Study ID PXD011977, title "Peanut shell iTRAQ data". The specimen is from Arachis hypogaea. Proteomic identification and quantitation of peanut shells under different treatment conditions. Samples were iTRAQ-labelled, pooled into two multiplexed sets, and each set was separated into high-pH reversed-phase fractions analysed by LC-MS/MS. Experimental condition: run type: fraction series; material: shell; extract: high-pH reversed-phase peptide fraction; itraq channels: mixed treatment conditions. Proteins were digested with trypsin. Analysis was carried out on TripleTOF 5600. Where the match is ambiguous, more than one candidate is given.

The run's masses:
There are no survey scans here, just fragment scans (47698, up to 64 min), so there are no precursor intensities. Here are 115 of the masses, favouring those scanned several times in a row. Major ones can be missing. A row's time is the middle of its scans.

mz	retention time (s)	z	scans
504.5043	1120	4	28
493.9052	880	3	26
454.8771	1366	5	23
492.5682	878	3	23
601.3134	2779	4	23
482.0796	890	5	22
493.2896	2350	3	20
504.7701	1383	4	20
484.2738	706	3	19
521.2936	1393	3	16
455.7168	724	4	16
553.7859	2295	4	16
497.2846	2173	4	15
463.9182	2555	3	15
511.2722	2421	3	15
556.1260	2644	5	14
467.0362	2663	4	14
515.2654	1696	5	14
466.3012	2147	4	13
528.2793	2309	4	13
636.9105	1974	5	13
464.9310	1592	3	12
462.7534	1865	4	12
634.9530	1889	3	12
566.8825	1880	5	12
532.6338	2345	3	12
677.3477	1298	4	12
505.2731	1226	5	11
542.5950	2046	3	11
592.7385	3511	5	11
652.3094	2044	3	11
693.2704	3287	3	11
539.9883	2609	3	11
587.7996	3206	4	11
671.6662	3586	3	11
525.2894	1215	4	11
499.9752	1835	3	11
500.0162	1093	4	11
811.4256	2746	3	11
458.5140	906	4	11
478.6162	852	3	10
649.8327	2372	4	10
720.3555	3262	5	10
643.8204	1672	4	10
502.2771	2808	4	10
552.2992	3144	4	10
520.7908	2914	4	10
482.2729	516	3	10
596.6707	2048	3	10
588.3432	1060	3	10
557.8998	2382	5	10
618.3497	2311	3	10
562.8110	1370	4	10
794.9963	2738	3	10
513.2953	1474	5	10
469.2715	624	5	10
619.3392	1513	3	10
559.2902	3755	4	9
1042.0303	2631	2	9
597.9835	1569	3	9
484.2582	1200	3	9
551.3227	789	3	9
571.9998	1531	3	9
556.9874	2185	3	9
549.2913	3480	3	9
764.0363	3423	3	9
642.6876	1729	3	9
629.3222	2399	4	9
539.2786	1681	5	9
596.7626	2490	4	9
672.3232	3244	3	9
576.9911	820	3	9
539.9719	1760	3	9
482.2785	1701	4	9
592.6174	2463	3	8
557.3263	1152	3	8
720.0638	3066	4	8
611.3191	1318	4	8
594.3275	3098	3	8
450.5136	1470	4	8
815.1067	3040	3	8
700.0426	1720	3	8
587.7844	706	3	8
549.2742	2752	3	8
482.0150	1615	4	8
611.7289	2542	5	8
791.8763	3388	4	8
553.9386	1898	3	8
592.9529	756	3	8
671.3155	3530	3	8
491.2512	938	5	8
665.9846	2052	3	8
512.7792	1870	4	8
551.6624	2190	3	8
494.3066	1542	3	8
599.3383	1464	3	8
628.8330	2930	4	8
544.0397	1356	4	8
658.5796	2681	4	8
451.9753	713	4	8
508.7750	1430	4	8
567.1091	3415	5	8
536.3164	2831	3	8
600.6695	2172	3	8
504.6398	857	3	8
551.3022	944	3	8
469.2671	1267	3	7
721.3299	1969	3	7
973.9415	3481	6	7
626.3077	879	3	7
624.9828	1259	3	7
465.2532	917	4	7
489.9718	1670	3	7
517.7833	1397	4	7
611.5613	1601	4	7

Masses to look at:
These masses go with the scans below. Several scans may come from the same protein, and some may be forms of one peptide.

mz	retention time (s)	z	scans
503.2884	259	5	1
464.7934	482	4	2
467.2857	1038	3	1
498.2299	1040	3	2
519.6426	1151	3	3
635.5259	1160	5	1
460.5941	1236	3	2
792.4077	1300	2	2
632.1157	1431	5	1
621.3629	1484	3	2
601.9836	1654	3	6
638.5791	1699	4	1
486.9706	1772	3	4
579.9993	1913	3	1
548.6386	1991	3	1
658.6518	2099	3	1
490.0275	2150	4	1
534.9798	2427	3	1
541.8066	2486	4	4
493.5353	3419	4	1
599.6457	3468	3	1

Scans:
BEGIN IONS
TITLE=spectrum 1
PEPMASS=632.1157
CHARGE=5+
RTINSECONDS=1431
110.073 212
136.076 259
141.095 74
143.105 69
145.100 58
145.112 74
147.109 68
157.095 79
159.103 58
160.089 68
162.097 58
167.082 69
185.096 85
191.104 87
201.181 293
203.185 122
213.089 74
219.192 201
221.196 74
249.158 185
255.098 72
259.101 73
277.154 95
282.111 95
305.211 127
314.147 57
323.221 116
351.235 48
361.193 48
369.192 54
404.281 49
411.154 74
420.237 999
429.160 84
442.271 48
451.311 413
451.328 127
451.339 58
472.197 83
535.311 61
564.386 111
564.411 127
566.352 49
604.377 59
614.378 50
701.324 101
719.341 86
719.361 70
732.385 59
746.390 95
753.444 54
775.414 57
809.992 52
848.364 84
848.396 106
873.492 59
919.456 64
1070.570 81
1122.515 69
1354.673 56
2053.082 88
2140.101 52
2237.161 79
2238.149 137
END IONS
Call: [iTRAQ8plex]-DPN[Deamidated]SEAPSSSTYVPRDEIFGHLK[iTRAQ8plex] isolated at M+1
Estimated confidence: 0.80
Competing matches: none
From: Lipoxygenase (DS421_19g647410, A0A6B9V5K7), if the peptide is right
Fragment matches:
* 110.07 = immonium H
* 136.08 = immonium Y
* 157.10 = PS-28 internal
* 167.08 = PS-18 internal
* 185.10 = PS internal
* 213.09 = PN[Deamidated] internal
* 305.21 = cleaved tag
* 351.24 = y3(2+)
* 369.19 = PRD internal
* 420.24 = b1
* 429.16 = PN[Deamidated]SE internal
* 451.31 = y1
* 564.41 = y2
* 701.32 = b4-18
* 719.36 = b4
* 746.39 = y17(3+)
* 848.40 = b5
* 919.46 = b6
* 1070.57 = y16(2+)
* 2053.08 = y15
* 2140.10 = y16
* 2237.16 = y17
* 2238.15 = y17 isotope

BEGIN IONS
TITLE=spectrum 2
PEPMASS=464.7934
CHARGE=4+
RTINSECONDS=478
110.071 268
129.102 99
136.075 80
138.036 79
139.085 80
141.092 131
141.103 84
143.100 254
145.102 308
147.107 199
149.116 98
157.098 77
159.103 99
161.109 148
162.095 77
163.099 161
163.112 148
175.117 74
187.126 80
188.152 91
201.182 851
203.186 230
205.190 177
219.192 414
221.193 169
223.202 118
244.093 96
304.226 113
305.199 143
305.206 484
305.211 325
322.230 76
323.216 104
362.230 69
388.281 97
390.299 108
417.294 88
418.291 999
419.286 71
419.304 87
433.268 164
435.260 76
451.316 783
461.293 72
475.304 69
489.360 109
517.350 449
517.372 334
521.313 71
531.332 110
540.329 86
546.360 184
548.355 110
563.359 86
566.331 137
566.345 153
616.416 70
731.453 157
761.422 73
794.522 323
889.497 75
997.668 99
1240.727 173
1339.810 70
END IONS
Call: [iTRAQ8plex]-LVVN[Deamidated]QNK[iTRAQ8plex]K[iTRAQ8plex]
Estimated confidence: 0.75
Competing matches: [iTRAQ8plex]-LVVNQNK[iTRAQ8plex]K[iTRAQ8plex] isolated at M+1 0.25
Deamidation and a 13C precursor both add about 1 Da.
From: Clathrin heavy chain (Ahy_A07g031850, A0A445C5B9)
Fragment matches, taking the likeliest candidate:
* 305.21 = cleaved tag
* 390.30 = a1
* 418.29 = b1
* 451.32 = y1
* 489.36 = a2
* 517.37 = b2
* 563.36 = y4(2+)
* 616.42 = b3
* 731.45 = b4
* 997.67 = y3
* 1240.73 = y5
* 1339.81 = y6

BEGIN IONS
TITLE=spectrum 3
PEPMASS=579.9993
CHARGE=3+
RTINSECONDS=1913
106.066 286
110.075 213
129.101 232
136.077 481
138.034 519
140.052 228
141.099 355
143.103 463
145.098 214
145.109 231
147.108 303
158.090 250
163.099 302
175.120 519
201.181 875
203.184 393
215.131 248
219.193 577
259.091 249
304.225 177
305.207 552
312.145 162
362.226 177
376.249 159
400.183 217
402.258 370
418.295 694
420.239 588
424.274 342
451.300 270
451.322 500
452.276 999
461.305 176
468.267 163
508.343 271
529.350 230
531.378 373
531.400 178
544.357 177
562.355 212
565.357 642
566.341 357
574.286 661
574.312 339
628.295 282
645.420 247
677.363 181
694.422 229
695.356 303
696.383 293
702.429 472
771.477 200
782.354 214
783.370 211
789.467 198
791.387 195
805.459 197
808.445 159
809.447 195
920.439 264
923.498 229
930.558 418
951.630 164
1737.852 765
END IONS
Call: [iTRAQ8plex]-IINGLDLEDK[iTRAQ8plex]
Estimated confidence: 0.99
Competing matches: none
From: Chlorophyll a-b binding protein, chloroplastic (Ahy_B05g074170, A0A444YY35)
Fragment matches:
* 305.21 = cleaved tag
* 418.30 = b1
* 451.32 = y1
* 531.38 = b2
* 566.34 = y2
* 645.42 = b3
* 677.36 = y3-18
* 702.43 = b4
* 808.45 = y4
* 923.50 = y5
* 930.56 = b6

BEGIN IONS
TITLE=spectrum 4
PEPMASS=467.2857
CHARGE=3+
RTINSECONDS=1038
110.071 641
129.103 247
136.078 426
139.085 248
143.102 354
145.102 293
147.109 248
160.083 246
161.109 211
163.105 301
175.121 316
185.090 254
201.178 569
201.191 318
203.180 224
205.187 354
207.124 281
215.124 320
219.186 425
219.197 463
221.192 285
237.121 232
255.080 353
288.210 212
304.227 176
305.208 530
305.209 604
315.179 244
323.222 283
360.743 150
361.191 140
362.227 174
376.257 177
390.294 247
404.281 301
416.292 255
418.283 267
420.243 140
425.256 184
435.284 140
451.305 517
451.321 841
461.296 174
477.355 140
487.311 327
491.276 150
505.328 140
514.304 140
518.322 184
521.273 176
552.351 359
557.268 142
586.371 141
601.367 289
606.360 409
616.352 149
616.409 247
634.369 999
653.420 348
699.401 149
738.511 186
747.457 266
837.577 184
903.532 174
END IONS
Call: [iTRAQ8plex]-LSEITTK[iTRAQ8plex]
Estimated confidence: 0.45
Competing matches: [iTRAQ8plex]-ISELTTK[iTRAQ8plex] 0.45
The sequence fits with Ile and with Leu.
From: Chromatin-remodeling ATPase INO80 (Ahy_B06g080293, A0A444YHL3)
Fragment matches, taking the likeliest candidate:
* 305.21 = cleaved tag
* 390.29 = a1
* 418.28 = b1
* 451.32 = y1
* 461.30 = p-18(3+)
* 487.31 = b2-18
* 505.33 = b2
* 552.35 = y2
* 606.36 = a3
* 616.35 = b3-18
* 634.37 = b3
* 653.42 = y3
* 747.46 = b4

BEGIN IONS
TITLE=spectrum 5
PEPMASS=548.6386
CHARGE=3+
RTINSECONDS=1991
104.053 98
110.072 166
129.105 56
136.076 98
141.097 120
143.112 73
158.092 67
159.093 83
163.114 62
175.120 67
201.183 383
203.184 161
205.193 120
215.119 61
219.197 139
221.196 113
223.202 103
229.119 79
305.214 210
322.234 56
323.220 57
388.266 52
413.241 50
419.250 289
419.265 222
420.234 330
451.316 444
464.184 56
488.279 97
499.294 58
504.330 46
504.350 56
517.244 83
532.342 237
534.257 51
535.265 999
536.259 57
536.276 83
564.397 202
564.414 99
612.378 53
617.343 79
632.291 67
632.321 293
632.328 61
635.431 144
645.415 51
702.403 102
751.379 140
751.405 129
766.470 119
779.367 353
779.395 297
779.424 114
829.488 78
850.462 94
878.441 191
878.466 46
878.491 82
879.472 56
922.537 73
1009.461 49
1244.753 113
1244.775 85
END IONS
Call: [iTRAQ8plex]-DDPFVMALK[iTRAQ8plex]
Estimated confidence: 0.99
Competing matches: none
From: Nicalin (Ahy_B03g068667, A0A445AAF9)
Fragment matches:
* 104.05 = immonium M
* 305.21 = cleaved tag
* 420.23 = b1
* 451.32 = y1
* 517.24 = b2-18
* 535.27 = b2
* 536.26 = b2 isotope
* 536.28 = b2 isotope
* 564.40 = y2
* 632.32 = b3
* 635.43 = y3
* 751.38 = a4
* 766.47 = y4
* 779.40 = b4
* 850.46 = a5
* 878.47 = b5
* 1009.46 = b6

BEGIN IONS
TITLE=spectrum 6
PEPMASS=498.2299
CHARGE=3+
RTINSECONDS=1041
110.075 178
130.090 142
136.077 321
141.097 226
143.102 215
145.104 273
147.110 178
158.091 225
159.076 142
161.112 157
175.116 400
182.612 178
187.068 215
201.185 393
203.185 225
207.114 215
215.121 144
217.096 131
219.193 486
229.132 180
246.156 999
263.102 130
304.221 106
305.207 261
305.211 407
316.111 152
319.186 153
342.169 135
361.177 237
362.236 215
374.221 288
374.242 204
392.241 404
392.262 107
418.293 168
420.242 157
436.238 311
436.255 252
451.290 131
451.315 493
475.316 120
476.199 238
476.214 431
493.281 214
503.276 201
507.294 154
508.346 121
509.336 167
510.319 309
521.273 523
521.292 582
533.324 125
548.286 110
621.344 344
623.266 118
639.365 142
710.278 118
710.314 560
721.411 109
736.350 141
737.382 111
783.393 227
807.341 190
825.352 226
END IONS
Call: [iTRAQ8plex]-SEFDSFDDAR
Estimated confidence: 0.99
Competing matches: none
From: Lipoxygenase (DS421_19g647410, A0A6B9V5K7)
Fragment matches:
* 158.09 = y1-17
* 175.12 = y1
* 229.13 = y2-17
* 246.16 = y2
* 305.21 = cleaved tag
* 361.18 = y3
* 392.24 = b1
* 476.21 = y4
* 493.28 = a2
* 503.28 = b2-18
* 521.29 = b2
* 623.27 = y5
* 710.31 = y6
* 783.39 = b4
* 807.34 = y7-18
* 825.35 = y7

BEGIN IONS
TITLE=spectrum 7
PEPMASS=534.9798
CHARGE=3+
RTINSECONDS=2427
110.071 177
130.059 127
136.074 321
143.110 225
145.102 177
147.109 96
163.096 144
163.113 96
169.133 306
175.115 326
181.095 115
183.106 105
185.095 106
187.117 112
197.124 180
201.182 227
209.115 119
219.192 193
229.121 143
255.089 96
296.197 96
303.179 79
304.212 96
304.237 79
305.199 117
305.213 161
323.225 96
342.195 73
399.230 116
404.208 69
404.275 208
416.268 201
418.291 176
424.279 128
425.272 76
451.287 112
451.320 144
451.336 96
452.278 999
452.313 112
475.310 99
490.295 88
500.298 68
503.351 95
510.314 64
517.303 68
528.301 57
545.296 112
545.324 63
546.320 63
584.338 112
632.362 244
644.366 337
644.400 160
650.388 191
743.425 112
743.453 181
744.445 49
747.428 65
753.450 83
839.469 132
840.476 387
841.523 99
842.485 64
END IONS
Call: [iTRAQ8plex]-FPTLPVVELQR
Estimated confidence: 0.99
Competing matches: none
From: Uncharacterized protein (Ahy_B06g084383, A0A444YRR4)
Fragment matches:
* 175.12 = y1
* 296.20 = PVV internal
* 303.18 = y2
* 305.21 = cleaved tag
* 342.20 = VEL internal
* 399.23 = y3-17
* 416.27 = y3
* 424.28 = a1
* 452.28 = b1
* 545.30 = y4
* 632.36 = b3-18
* 644.37 = y5
* 650.39 = b3
* 743.45 = y6
* 744.45 = y6 isotope
* 840.48 = y7
* 842.49 = b5-18

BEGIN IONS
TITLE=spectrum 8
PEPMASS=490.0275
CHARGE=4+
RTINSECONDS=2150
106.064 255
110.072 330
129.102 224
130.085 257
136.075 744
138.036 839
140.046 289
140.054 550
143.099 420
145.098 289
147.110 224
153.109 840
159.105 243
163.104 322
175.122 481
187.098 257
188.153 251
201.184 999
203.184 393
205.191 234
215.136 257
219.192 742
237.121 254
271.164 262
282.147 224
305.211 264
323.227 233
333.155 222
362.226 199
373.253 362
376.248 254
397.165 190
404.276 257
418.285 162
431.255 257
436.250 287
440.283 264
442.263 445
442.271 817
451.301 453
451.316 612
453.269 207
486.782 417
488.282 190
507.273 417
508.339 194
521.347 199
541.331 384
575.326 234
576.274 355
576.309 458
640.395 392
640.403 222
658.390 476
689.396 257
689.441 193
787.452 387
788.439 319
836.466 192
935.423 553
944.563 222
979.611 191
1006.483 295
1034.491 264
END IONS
Call: [iTRAQ8plex]-HVVFGQVVEGLDVVR
Estimated confidence: 0.99
Competing matches: none
From: Peptidyl-prolyl cis-trans isomerase (DS421_19g664410, A0A6B9VF68)
Fragment matches:
* 110.07 = immonium H
* 175.12 = y1
* 271.16 = b2(2+)
* 305.21 = cleaved tag
* 333.16 = FGQ internal
* 373.25 = y3
* 442.27 = b1
* 486.78 = b6(2+)
* 488.28 = y4
* 541.33 = b2
* 640.40 = y6-18
* 640.40 = b3
* 658.39 = y6
* 787.45 = b4

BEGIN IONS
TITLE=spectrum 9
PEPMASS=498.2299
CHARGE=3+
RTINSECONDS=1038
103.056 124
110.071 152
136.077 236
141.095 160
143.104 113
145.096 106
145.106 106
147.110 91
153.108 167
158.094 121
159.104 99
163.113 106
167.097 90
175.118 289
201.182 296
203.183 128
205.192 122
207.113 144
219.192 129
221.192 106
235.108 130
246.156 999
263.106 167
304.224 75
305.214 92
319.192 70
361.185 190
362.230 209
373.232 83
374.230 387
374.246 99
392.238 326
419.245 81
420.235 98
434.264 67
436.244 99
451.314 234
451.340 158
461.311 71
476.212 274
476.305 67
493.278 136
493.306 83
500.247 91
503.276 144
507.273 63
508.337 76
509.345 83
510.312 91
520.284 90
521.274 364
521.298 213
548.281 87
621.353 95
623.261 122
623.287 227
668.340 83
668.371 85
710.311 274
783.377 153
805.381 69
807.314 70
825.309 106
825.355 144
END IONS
Same precursor as scan 6 and at about the same time. Recurring here: scan 6's b2, b4, y1, y2, y3, y4, y6 and y7.
Call: [iTRAQ8plex]-SEFDSFDDAR
Estimated confidence: 0.99
Competing matches: none
From: Lipoxygenase (DS421_19g647410, A0A6B9V5K7)
Fragment matches:
* 158.09 = y1-17
* 175.12 = y1
* 246.16 = y2
* 305.21 = cleaved tag
* 361.19 = y3
* 392.24 = b1
* 476.21 = y4
* 493.31 = a2
* 503.28 = b2-18
* 521.30 = b2
* 623.29 = y5
* 668.37 = b3
* 710.31 = y6
* 783.38 = b4
* 807.31 = y7-18
* 825.36 = y7

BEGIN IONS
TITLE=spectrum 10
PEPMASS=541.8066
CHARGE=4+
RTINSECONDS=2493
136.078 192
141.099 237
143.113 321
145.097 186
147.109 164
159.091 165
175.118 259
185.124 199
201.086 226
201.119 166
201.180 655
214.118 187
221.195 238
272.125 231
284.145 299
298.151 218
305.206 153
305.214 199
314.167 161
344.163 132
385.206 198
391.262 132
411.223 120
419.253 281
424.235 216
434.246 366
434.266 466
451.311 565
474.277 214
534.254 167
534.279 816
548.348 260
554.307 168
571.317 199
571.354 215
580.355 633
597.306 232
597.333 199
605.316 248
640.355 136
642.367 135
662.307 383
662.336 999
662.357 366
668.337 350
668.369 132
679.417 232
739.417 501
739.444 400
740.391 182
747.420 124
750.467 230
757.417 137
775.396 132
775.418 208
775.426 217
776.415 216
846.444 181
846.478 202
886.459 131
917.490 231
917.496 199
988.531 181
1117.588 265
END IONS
Call: [iTRAQ8plex]-NDAGLAAAELALAVEK[iTRAQ8plex]
Estimated confidence: 0.99
Competing matches: none
From: Ureidoglycolate hydrolase (Ahy_B09g097930, A0A444XQR9)
Fragment matches:
* 214.12 = AAA internal
* 272.13 = AAE internal
* 305.21 = cleaved tag
* 314.17 = AEL internal
* 385.21 = AAEL internal
* 391.26 = a1
* 419.25 = b1
* 451.31 = y1
* 534.28 = b2
* 580.36 = y2
* 605.32 = b3
* 662.34 = b4
* 679.42 = y3
* 747.42 = a5
* 750.47 = y4
* 757.42 = b5-18
* 775.43 = b5
* 846.44 = b6
* 917.50 = b7
* 988.53 = b8
* 1117.59 = b9

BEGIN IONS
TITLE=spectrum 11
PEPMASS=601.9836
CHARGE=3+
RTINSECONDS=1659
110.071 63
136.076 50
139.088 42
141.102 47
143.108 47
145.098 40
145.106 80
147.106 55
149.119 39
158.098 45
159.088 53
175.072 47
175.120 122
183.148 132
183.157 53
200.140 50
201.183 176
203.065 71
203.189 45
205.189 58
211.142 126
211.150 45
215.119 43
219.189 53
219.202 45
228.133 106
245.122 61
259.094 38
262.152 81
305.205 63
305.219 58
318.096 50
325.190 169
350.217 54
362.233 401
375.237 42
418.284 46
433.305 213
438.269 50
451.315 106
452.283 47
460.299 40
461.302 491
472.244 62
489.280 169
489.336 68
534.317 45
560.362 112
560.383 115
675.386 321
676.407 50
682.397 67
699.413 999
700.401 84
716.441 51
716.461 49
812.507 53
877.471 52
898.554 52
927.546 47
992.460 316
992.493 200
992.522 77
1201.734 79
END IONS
Call: [iTRAQ8plex]-GVVDSDDLPLNISR
Estimated confidence: 0.99
Competing matches: none
From: Heat shock protein 90 (Ahy_B05g073905, A0A444YXE1)
Fragment matches:
* 158.10 = y1-17
* 175.07 = DS-28 internal
* 175.12 = y1
* 183.15 = LP-28 internal
* 200.14 = LN-28 internal
* 203.07 = DS internal
* 211.14 = LP internal
* 228.13 = LN internal
* 245.12 = y2-17
* 262.15 = y2
* 305.22 = cleaved tag
* 318.10 = DSD internal
* 325.19 = PLN internal
* 350.22 = y6(2+)
* 362.23 = b1
* 375.24 = y3
* 433.31 = a2
* 438.27 = LPLN internal
* 461.30 = b2
* 472.24 = y4-17
* 489.28 = y4
* 560.36 = b3
* 675.39 = b4
* 682.40 = y6-17
* 699.41 = y6
* 812.51 = y7
* 877.47 = b6
* 927.55 = y8
* 992.49 = b7

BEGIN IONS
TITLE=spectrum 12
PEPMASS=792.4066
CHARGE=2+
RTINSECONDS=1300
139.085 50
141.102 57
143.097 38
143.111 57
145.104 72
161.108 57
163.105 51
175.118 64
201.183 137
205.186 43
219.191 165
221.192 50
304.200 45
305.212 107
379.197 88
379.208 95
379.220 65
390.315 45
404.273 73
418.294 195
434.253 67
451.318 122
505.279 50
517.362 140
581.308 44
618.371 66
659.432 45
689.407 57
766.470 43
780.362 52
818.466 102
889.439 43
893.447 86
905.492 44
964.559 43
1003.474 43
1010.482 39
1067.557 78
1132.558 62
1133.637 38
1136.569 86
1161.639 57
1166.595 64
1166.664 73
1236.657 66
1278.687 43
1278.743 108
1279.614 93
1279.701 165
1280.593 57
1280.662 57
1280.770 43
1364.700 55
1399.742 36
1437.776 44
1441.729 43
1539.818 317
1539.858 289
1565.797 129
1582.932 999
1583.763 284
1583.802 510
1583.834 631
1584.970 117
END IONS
Call: [iTRAQ8plex]-FENIQMENVR
Estimated confidence: 0.85
Competing matches: none
From: Polygalacturonase (Ahy_A03g010368, A0A445DLY4)
Fragment matches:
* 175.12 = y1
* 305.21 = cleaved tag
* 581.31 = b2
* 889.44 = y7
* 1003.47 = y8
* 1067.56 = b6
* 1132.56 = y9
* 1583.80 = p

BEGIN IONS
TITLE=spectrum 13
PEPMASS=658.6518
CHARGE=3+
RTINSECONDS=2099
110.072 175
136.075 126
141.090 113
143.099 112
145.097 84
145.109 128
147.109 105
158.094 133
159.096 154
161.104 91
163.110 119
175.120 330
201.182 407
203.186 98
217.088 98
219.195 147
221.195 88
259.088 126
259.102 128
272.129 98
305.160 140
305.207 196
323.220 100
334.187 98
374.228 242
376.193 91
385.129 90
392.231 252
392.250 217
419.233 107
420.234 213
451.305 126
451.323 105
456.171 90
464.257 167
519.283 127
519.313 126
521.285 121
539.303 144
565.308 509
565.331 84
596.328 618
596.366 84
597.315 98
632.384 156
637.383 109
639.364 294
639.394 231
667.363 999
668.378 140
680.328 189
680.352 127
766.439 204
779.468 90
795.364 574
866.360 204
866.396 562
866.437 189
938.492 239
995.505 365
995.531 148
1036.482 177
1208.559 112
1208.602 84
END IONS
Call: [iTRAQ8plex]-SFGAVGDGLADDTAAFR
Estimated confidence: 0.99
Competing matches: none
From: Polygalacturonase (Ahy_A03g010368, A0A445DLY4)
Fragment matches:
* 158.09 = y1-17
* 175.12 = y1
* 305.16 = y2-17
* 305.21 = cleaved tag
* 376.19 = y3-17
* 392.25 = b1
* 464.26 = y4
* 521.29 = b2-18
* 539.30 = b2
* 565.31 = y5
* 596.33 = b3
* 667.36 = b4
* 680.33 = y6
* 766.44 = b5
* 795.36 = y7
* 866.40 = y8
* 938.49 = b7
* 995.51 = b8
* 1036.48 = y10
* 1208.56 = y12

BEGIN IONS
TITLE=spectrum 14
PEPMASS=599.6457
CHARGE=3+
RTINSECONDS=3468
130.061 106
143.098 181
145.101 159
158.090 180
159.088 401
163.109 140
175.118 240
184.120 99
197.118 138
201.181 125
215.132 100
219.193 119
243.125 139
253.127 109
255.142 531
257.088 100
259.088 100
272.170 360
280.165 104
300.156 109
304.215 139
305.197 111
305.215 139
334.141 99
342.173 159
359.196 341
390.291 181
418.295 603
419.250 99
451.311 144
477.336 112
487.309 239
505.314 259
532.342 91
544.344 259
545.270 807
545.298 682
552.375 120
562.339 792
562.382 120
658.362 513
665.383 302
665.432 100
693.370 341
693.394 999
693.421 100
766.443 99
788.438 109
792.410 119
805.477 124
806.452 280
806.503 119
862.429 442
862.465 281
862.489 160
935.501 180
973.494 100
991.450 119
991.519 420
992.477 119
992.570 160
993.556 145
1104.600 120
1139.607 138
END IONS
Call: [iTRAQ8plex]-LSGMLEGFIWSPR
Estimated confidence: 0.99
Competing matches: none
From: protein-serine/threonine phosphatase (DS421_19g636260, A0A6B9V2J6)
Fragment matches:
* 158.09 = y1-17
* 159.09 = immonium W
* 175.12 = y1
* 255.14 = y2-17
* 272.17 = y2
* 300.16 = LEG internal
* 305.22 = cleaved tag
* 334.14 = EGF internal
* 342.17 = y3-17
* 359.20 = y3
* 390.29 = a1
* 418.30 = b1
* 477.34 = a2
* 487.31 = b2-18
* 505.31 = b2
* 544.34 = b3-18
* 545.27 = y4
* 562.34 = b3
* 658.36 = y5
* 665.38 = a4
* 693.39 = b4
* 788.44 = b5-18
* 806.45 = b5
* 862.47 = y7
* 935.50 = b6
* 973.49 = y8-18
* 991.52 = y8
* 992.57 = b7
* 993.56 = b7 isotope
* 1104.60 = y9
* 1139.61 = b8

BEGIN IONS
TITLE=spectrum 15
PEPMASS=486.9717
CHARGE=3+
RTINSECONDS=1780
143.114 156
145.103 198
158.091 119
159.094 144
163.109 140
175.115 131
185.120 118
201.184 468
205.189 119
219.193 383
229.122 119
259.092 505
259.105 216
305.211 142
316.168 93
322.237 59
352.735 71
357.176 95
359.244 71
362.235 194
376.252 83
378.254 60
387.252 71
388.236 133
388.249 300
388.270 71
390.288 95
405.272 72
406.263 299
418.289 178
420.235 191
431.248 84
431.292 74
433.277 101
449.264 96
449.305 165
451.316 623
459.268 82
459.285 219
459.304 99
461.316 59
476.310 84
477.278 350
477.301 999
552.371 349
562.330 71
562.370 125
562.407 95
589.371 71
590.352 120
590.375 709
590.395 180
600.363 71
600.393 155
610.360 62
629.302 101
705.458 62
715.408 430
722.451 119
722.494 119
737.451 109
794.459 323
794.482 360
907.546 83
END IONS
Call: [iTRAQ8plex]-TALFGLTK[iTRAQ8plex]
Estimated confidence: 0.99
Competing matches: none
From: Tropinone reductase-like 3 (Ahy_B03g066309, A0A445A3R3)
Fragment matches:
* 305.21 = cleaved tag
* 352.74 = y4-18(2+)
* 378.25 = a1
* 406.26 = b1
* 449.31 = a2
* 451.32 = y1
* 459.29 = b2-18
* 477.30 = b2
* 552.37 = y2
* 562.37 = a3
* 590.38 = b3
* 705.46 = y4-17
* 722.45 = y4
* 737.45 = b4
* 794.48 = b5
* 907.55 = b6

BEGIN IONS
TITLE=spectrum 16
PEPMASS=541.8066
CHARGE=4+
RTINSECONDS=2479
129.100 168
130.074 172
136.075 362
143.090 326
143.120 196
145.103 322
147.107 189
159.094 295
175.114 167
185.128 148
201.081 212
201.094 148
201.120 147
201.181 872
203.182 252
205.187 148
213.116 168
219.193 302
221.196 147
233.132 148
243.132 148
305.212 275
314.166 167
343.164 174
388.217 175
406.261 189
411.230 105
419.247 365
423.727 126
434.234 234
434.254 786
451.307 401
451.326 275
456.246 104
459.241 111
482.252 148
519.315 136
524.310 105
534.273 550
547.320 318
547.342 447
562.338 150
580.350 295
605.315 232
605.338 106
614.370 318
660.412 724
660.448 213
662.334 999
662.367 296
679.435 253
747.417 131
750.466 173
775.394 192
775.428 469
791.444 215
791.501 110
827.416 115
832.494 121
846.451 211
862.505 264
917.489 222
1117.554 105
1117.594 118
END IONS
The same precursor as scan 10 and at about the same time. Shared peaks include that scan's b3, b4, b5, b6, b7, b9, y2 and y4.
Call: [iTRAQ8plex]-NDAGLAAAELALAVEK[iTRAQ8plex]
Estimated confidence: 0.99
Competing matches: none
From: Ureidoglycolate hydrolase (Ahy_B09g097930, A0A444XQR9)
Fragment matches:
* 305.21 = cleaved tag
* 314.17 = AEL internal
* 419.25 = b1
* 451.33 = y1
* 534.27 = b2
* 562.34 = y2-18
* 580.35 = y2
* 605.32 = b3
* 662.33 = b4
* 679.44 = y3
* 747.42 = a5
* 750.47 = y4
* 775.43 = b5
* 846.45 = b6
* 917.49 = b7
* 1117.59 = b9

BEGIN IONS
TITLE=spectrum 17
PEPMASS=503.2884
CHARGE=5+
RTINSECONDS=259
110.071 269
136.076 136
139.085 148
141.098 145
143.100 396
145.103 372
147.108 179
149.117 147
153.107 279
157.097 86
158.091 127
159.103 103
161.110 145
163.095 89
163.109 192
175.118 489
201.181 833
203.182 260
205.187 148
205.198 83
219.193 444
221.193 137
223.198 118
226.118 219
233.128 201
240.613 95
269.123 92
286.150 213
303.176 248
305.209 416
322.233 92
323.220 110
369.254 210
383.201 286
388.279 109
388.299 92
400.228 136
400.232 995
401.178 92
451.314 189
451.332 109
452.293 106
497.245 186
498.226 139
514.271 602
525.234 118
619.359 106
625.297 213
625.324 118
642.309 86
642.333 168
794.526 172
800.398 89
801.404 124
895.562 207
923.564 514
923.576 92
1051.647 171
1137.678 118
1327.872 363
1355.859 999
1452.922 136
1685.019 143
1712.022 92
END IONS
Call: [iTRAQ8plex]-K[iTRAQ8plex]GEK[iTRAQ8plex]PPYGTQNPQR
Estimated confidence: 0.99
Competing matches: none
From: NADH dehydrogenase [ubiquinone] flavoprotein 2 (Ahy_A07g033273, A0A445C8V8)
Fragment matches:
* 136.08 = immonium Y
* 158.09 = y1-17
* 175.12 = y1
* 286.15 = y2-17
* 303.18 = y2
* 305.21 = cleaved tag
* 369.25 = b1(2+)
* 383.20 = y3-17
* 400.23 = y3
* 401.18 = GTQN internal
* 497.25 = y4-17
* 514.27 = y4
* 625.30 = y5-17
* 642.33 = y5
* 794.53 = b2
* 800.40 = y7
* 923.58 = b3
* 1327.87 = a4
* 1355.86 = b4
* 1452.92 = b5

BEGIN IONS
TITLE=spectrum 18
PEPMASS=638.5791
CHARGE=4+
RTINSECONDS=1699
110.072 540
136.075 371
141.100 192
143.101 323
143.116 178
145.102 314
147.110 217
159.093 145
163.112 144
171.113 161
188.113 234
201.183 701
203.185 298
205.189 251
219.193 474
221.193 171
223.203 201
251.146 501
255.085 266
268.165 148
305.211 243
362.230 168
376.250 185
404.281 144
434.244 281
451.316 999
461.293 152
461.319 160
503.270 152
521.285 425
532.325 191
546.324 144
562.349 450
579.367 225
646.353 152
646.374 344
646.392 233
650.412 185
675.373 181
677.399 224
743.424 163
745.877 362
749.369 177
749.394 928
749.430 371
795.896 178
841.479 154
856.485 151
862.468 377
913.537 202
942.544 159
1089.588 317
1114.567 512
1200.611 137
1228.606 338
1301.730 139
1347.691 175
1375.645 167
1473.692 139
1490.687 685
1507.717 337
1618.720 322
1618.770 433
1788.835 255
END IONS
Call: [iTRAQ8plex]-ESIDLHDNFDQIGLAQK[iTRAQ8plex]
Estimated confidence: 0.99
Competing matches: none
From: Clathrin heavy chain (Ahy_A07g031850, A0A445C5B9)
Fragment matches:
* 110.07 = immonium H
* 143.12 = IG-28 internal
* 171.11 = IG internal
* 251.15 = LH internal
* 305.21 = cleaved tag
* 434.24 = b1
* 451.32 = y1
* 503.27 = b2-18
* 521.29 = b2
* 562.35 = y2-17
* 579.37 = y2
* 650.41 = y3
* 745.88 = b10(2+)
* 749.39 = b4
* 862.47 = b5
* 1114.57 = b7
* 1200.61 = a8
* 1228.61 = b8
* 1347.69 = a9
* 1375.65 = b9
* 1473.69 = b10-17
* 1490.69 = b10
* 1618.77 = b11
* 1788.84 = b13

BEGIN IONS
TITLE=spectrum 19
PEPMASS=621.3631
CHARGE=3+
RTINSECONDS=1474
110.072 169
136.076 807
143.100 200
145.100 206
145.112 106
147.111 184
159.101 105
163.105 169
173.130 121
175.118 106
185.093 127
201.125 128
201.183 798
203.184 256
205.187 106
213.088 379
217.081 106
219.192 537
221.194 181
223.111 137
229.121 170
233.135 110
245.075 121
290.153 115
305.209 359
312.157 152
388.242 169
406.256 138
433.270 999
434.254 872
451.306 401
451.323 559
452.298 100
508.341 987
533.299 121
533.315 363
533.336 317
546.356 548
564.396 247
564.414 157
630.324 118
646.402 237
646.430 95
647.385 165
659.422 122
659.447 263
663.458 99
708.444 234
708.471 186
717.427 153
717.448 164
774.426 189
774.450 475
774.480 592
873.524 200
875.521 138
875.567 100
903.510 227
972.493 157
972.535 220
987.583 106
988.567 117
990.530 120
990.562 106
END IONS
Call: [iTRAQ8plex]-EVIAGVNPN[Deamidated]VIK[iTRAQ8plex]
Estimated confidence: 0.75
Competing matches: [iTRAQ8plex]-EVIAGVN[Deamidated]PNVIK[iTRAQ8plex] 0.15; [iTRAQ8plex]-EVIAGVNPNVIK[iTRAQ8plex] isolated at M+1 0.10
From: Lipoxygenase (DS421_19g647410, A0A6B9V5K7)
Fragment matches, taking the likeliest candidate:
* 305.21 = cleaved tag
* 312.16 = PN[Deamidated]V internal
* 406.26 = a1
* 434.25 = b1
* 451.32 = y1
* 533.32 = b2
* 564.40 = y2
* 646.40 = b3
* 646.43 = y3-17
* 663.46 = y3
* 717.45 = b4
* 774.48 = b5
* 873.52 = b6
* 875.57 = y5
* 972.54 = y6-17
* 987.58 = b7

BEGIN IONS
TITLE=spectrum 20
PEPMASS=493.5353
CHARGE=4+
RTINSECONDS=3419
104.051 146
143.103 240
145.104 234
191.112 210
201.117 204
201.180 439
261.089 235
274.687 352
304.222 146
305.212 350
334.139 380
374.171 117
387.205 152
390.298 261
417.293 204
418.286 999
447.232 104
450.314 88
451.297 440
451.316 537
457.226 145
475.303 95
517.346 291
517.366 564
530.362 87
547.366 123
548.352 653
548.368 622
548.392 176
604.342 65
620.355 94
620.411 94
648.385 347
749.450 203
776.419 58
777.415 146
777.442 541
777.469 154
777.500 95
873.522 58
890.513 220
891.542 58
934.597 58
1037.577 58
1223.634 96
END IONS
Call: [iTRAQ8plex]-IVMELFADVTPK[iTRAQ8plex]
Estimated confidence: 0.99
Competing matches: none
From: a variant or close relative of Peptidyl-prolyl cis-trans isomerase (DS421_19g664410, A0A6B9VF68)
Fragment matches:
* 104.05 = immonium M
* 201.12 = VT internal
* 261.09 = ME internal
* 274.69 = y2(2+)
* 305.21 = cleaved tag
* 334.14 = FAD internal
* 374.17 = MEL internal
* 390.30 = a1
* 418.29 = b1
* 451.32 = y1
* 517.37 = b2
* 548.37 = y2
* 620.41 = a3
* 648.39 = b3
* 749.45 = a4
* 777.42 = y11(2+)
* 777.44 = b4
* 890.51 = b5
* 1037.58 = b6
* 1223.63 = b8

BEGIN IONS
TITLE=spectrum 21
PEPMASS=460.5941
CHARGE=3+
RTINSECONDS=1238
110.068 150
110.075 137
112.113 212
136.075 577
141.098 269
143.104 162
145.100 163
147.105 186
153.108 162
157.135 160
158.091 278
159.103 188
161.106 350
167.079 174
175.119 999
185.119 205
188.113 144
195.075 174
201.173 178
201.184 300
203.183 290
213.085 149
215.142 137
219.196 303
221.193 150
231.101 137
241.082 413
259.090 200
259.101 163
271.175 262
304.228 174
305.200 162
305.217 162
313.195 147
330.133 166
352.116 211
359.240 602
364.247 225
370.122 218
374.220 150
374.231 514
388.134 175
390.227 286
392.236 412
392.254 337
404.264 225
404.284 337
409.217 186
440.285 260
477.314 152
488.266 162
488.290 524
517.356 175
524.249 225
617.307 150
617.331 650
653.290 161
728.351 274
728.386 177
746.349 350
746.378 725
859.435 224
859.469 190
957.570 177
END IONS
Call: [iTRAQ8plex]-VLIPEN[Deamidated]AYR
Estimated confidence: 0.95
Competing matches: none
From: a variant or close relative of Clathrin heavy chain (Ahy_A07g031850, A0A445C5B9)
Fragment matches:
* 136.08 = immonium Y
* 158.09 = y1-17
* 175.12 = y1
* 305.22 = cleaved tag
* 404.28 = b1
* 409.22 = y3
* 517.36 = b2
* 524.25 = y4
* 653.29 = y5

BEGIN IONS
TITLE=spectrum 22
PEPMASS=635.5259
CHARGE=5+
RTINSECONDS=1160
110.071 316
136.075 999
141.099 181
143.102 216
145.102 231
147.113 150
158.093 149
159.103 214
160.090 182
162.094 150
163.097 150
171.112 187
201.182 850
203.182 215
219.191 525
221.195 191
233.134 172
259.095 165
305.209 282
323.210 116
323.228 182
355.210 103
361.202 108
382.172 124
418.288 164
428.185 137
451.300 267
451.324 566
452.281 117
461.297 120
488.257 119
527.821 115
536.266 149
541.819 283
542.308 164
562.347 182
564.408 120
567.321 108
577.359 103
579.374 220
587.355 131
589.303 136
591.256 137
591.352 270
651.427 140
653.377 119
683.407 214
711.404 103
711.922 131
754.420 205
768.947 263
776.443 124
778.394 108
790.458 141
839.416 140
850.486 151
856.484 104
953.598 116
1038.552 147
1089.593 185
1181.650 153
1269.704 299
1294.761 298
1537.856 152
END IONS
Call: [iTRAQ8plex]-K[iTRAQ8plex]SEEALVGNYAPTGGDYYAQK[iTRAQ8plex]
Estimated confidence: 0.90
Competing matches: none
From: PB1 domain-containing protein (Ahy_B10g100800, A0A444WXQ5)
Fragment matches:
* 136.08 = immonium Y
* 305.21 = cleaved tag
* 428.19 = PTGGD internal
* 451.32 = y1
* 541.82 = b4(2+)
* 562.35 = y2-17
* 577.36 = b5(2+)
* 579.37 = y2
* 683.41 = b7(2+)
* 711.92 = b8(2+)
* 768.95 = b9(2+)
* 850.49 = b10(2+)
* 953.60 = b3

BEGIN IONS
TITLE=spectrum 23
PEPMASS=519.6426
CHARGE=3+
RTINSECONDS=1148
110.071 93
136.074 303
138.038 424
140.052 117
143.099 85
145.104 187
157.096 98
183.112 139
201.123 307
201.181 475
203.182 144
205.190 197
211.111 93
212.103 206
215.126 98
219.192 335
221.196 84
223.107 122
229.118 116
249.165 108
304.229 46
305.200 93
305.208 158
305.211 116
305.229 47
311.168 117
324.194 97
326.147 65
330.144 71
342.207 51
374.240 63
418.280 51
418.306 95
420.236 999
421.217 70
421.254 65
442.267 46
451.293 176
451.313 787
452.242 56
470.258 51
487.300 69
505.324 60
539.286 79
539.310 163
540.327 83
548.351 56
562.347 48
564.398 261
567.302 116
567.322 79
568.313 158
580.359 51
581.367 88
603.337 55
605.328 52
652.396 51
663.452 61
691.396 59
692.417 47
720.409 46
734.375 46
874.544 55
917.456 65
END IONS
Call: EVIAGVNPNVIK[iTRAQ8plex]
Estimated confidence: 0.99
Competing matches: none
From: Lipoxygenase (DS421_19g647410, A0A6B9V5K7)
Fragment matches:
* 201.12 = a2
* 211.11 = b2-18
* 229.12 = b2
* 305.21 = cleaved tag
* 311.17 = VNP internal
* 324.19 = b3-18
* 326.15 = NPN internal
* 342.21 = b3
* 442.27 = a5
* 451.31 = y1
* 452.24 = b5-18
* 470.26 = b5
* 564.40 = y2
* 663.45 = y3
* 874.54 = y5

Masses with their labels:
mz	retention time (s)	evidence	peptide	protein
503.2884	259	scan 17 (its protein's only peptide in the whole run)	[iTRAQ8plex]-K[iTRAQ8plex]GEK[iTRAQ8plex]PPYGTQNPQR	NADH dehydrogenase [ubiquinone] flavoprotein 2 (A0A445C8V8) (rests on one peptide)
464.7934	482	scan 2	[iTRAQ8plex]-LVVN[Deamidated]QNK[iTRAQ8plex]K[iTRAQ8plex] (uncertain)	Clathrin heavy chain (A0A445C5B9)
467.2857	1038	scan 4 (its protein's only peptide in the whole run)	[iTRAQ8plex]-LSEITTK[iTRAQ8plex] (I or L uncertain)	Chromatin-remodeling ATPase INO80 (A0A444YHL3) (rests on one peptide)
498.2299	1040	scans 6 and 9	[iTRAQ8plex]-SEFDSFDDAR	Lipoxygenase (A0A6B9V5K7)
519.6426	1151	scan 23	EVIAGVNPNVIK[iTRAQ8plex]	Lipoxygenase (A0A6B9V5K7)
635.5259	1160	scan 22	[iTRAQ8plex]-K[iTRAQ8plex]SEEALVGNYAPTGGDYYAQK[iTRAQ8plex]	PB1 domain-containing protein (A0A444WXQ5)
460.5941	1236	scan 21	[iTRAQ8plex]-VLIPEN[Deamidated]AYR	a variant or close relative of Clathrin heavy chain (A0A445C5B9)
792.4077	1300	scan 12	[iTRAQ8plex]-FENIQMENVR	Polygalacturonase (A0A445DLY4)
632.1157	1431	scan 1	[iTRAQ8plex]-DPN[Deamidated]SEAPSSSTYVPRDEIFGHLK[iTRAQ8plex] isolated at M+1 (uncertain)	Lipoxygenase (A0A6B9V5K7), if the peptide is right
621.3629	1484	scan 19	[iTRAQ8plex]-EVIAGVNPN[Deamidated]VIK[iTRAQ8plex] (modification uncertain)	Lipoxygenase (A0A6B9V5K7)
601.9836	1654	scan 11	[iTRAQ8plex]-GVVDSDDLPLNISR	Heat shock protein 90 (A0A444YXE1)
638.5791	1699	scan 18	[iTRAQ8plex]-ESIDLHDNFDQIGLAQK[iTRAQ8plex]	Clathrin heavy chain (A0A445C5B9)
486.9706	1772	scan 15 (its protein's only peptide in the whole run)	[iTRAQ8plex]-TALFGLTK[iTRAQ8plex]	Tropinone reductase-like 3 (A0A445A3R3) (rests on one peptide)
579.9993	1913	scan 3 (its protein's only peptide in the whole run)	[iTRAQ8plex]-IINGLDLEDK[iTRAQ8plex]	Chlorophyll a-b binding protein, chloroplastic (A0A444YY35) (rests on one peptide)
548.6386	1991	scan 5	[iTRAQ8plex]-DDPFVMALK[iTRAQ8plex]	Nicalin (A0A445AAF9)
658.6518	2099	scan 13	[iTRAQ8plex]-SFGAVGDGLADDTAAFR	Polygalacturonase (A0A445DLY4)
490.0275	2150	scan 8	[iTRAQ8plex]-HVVFGQVVEGLDVVR	Peptidyl-prolyl cis-trans isomerase (A0A6B9VF68)
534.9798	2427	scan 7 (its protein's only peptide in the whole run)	[iTRAQ8plex]-FPTLPVVELQR	Uncharacterized protein (A0A444YRR4) (rests on one peptide)
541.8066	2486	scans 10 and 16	[iTRAQ8plex]-NDAGLAAAELALAVEK[iTRAQ8plex]	Ureidoglycolate hydrolase (A0A444XQR9)
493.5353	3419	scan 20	[iTRAQ8plex]-IVMELFADVTPK[iTRAQ8plex]	a variant or close relative of Peptidyl-prolyl cis-trans isomerase (A0A6B9VF68)
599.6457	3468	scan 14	[iTRAQ8plex]-LSGMLEGFIWSPR	protein-serine/threonine phosphatase (A0A6B9V2J6)

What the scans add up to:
- Scans 2, 18 and 21: 3 peptides of Clathrin heavy chain (Ahy_A07g031850, A0A445C5B9) or of its close relatives.
- Scans 6, 9, 19 and 23: 2 peptides of Lipoxygenase (DS421_19g647410, A0A6B9V5K7). These scans cover residues 308-317 and 376-387 of its 867 residues. Scan 1 may belong here too.
- Scans 8 and 20: 2 peptides of Peptidyl-prolyl cis-trans isomerase (DS421_19g664410, A0A6B9VF68) or of its close relatives.
- Scans 12 and 13: 2 peptides of Polygalacturonase (Ahy_A03g010368, A0A445DLY4). These scans cover residues 92-108 and 363-372 of its 483 residues.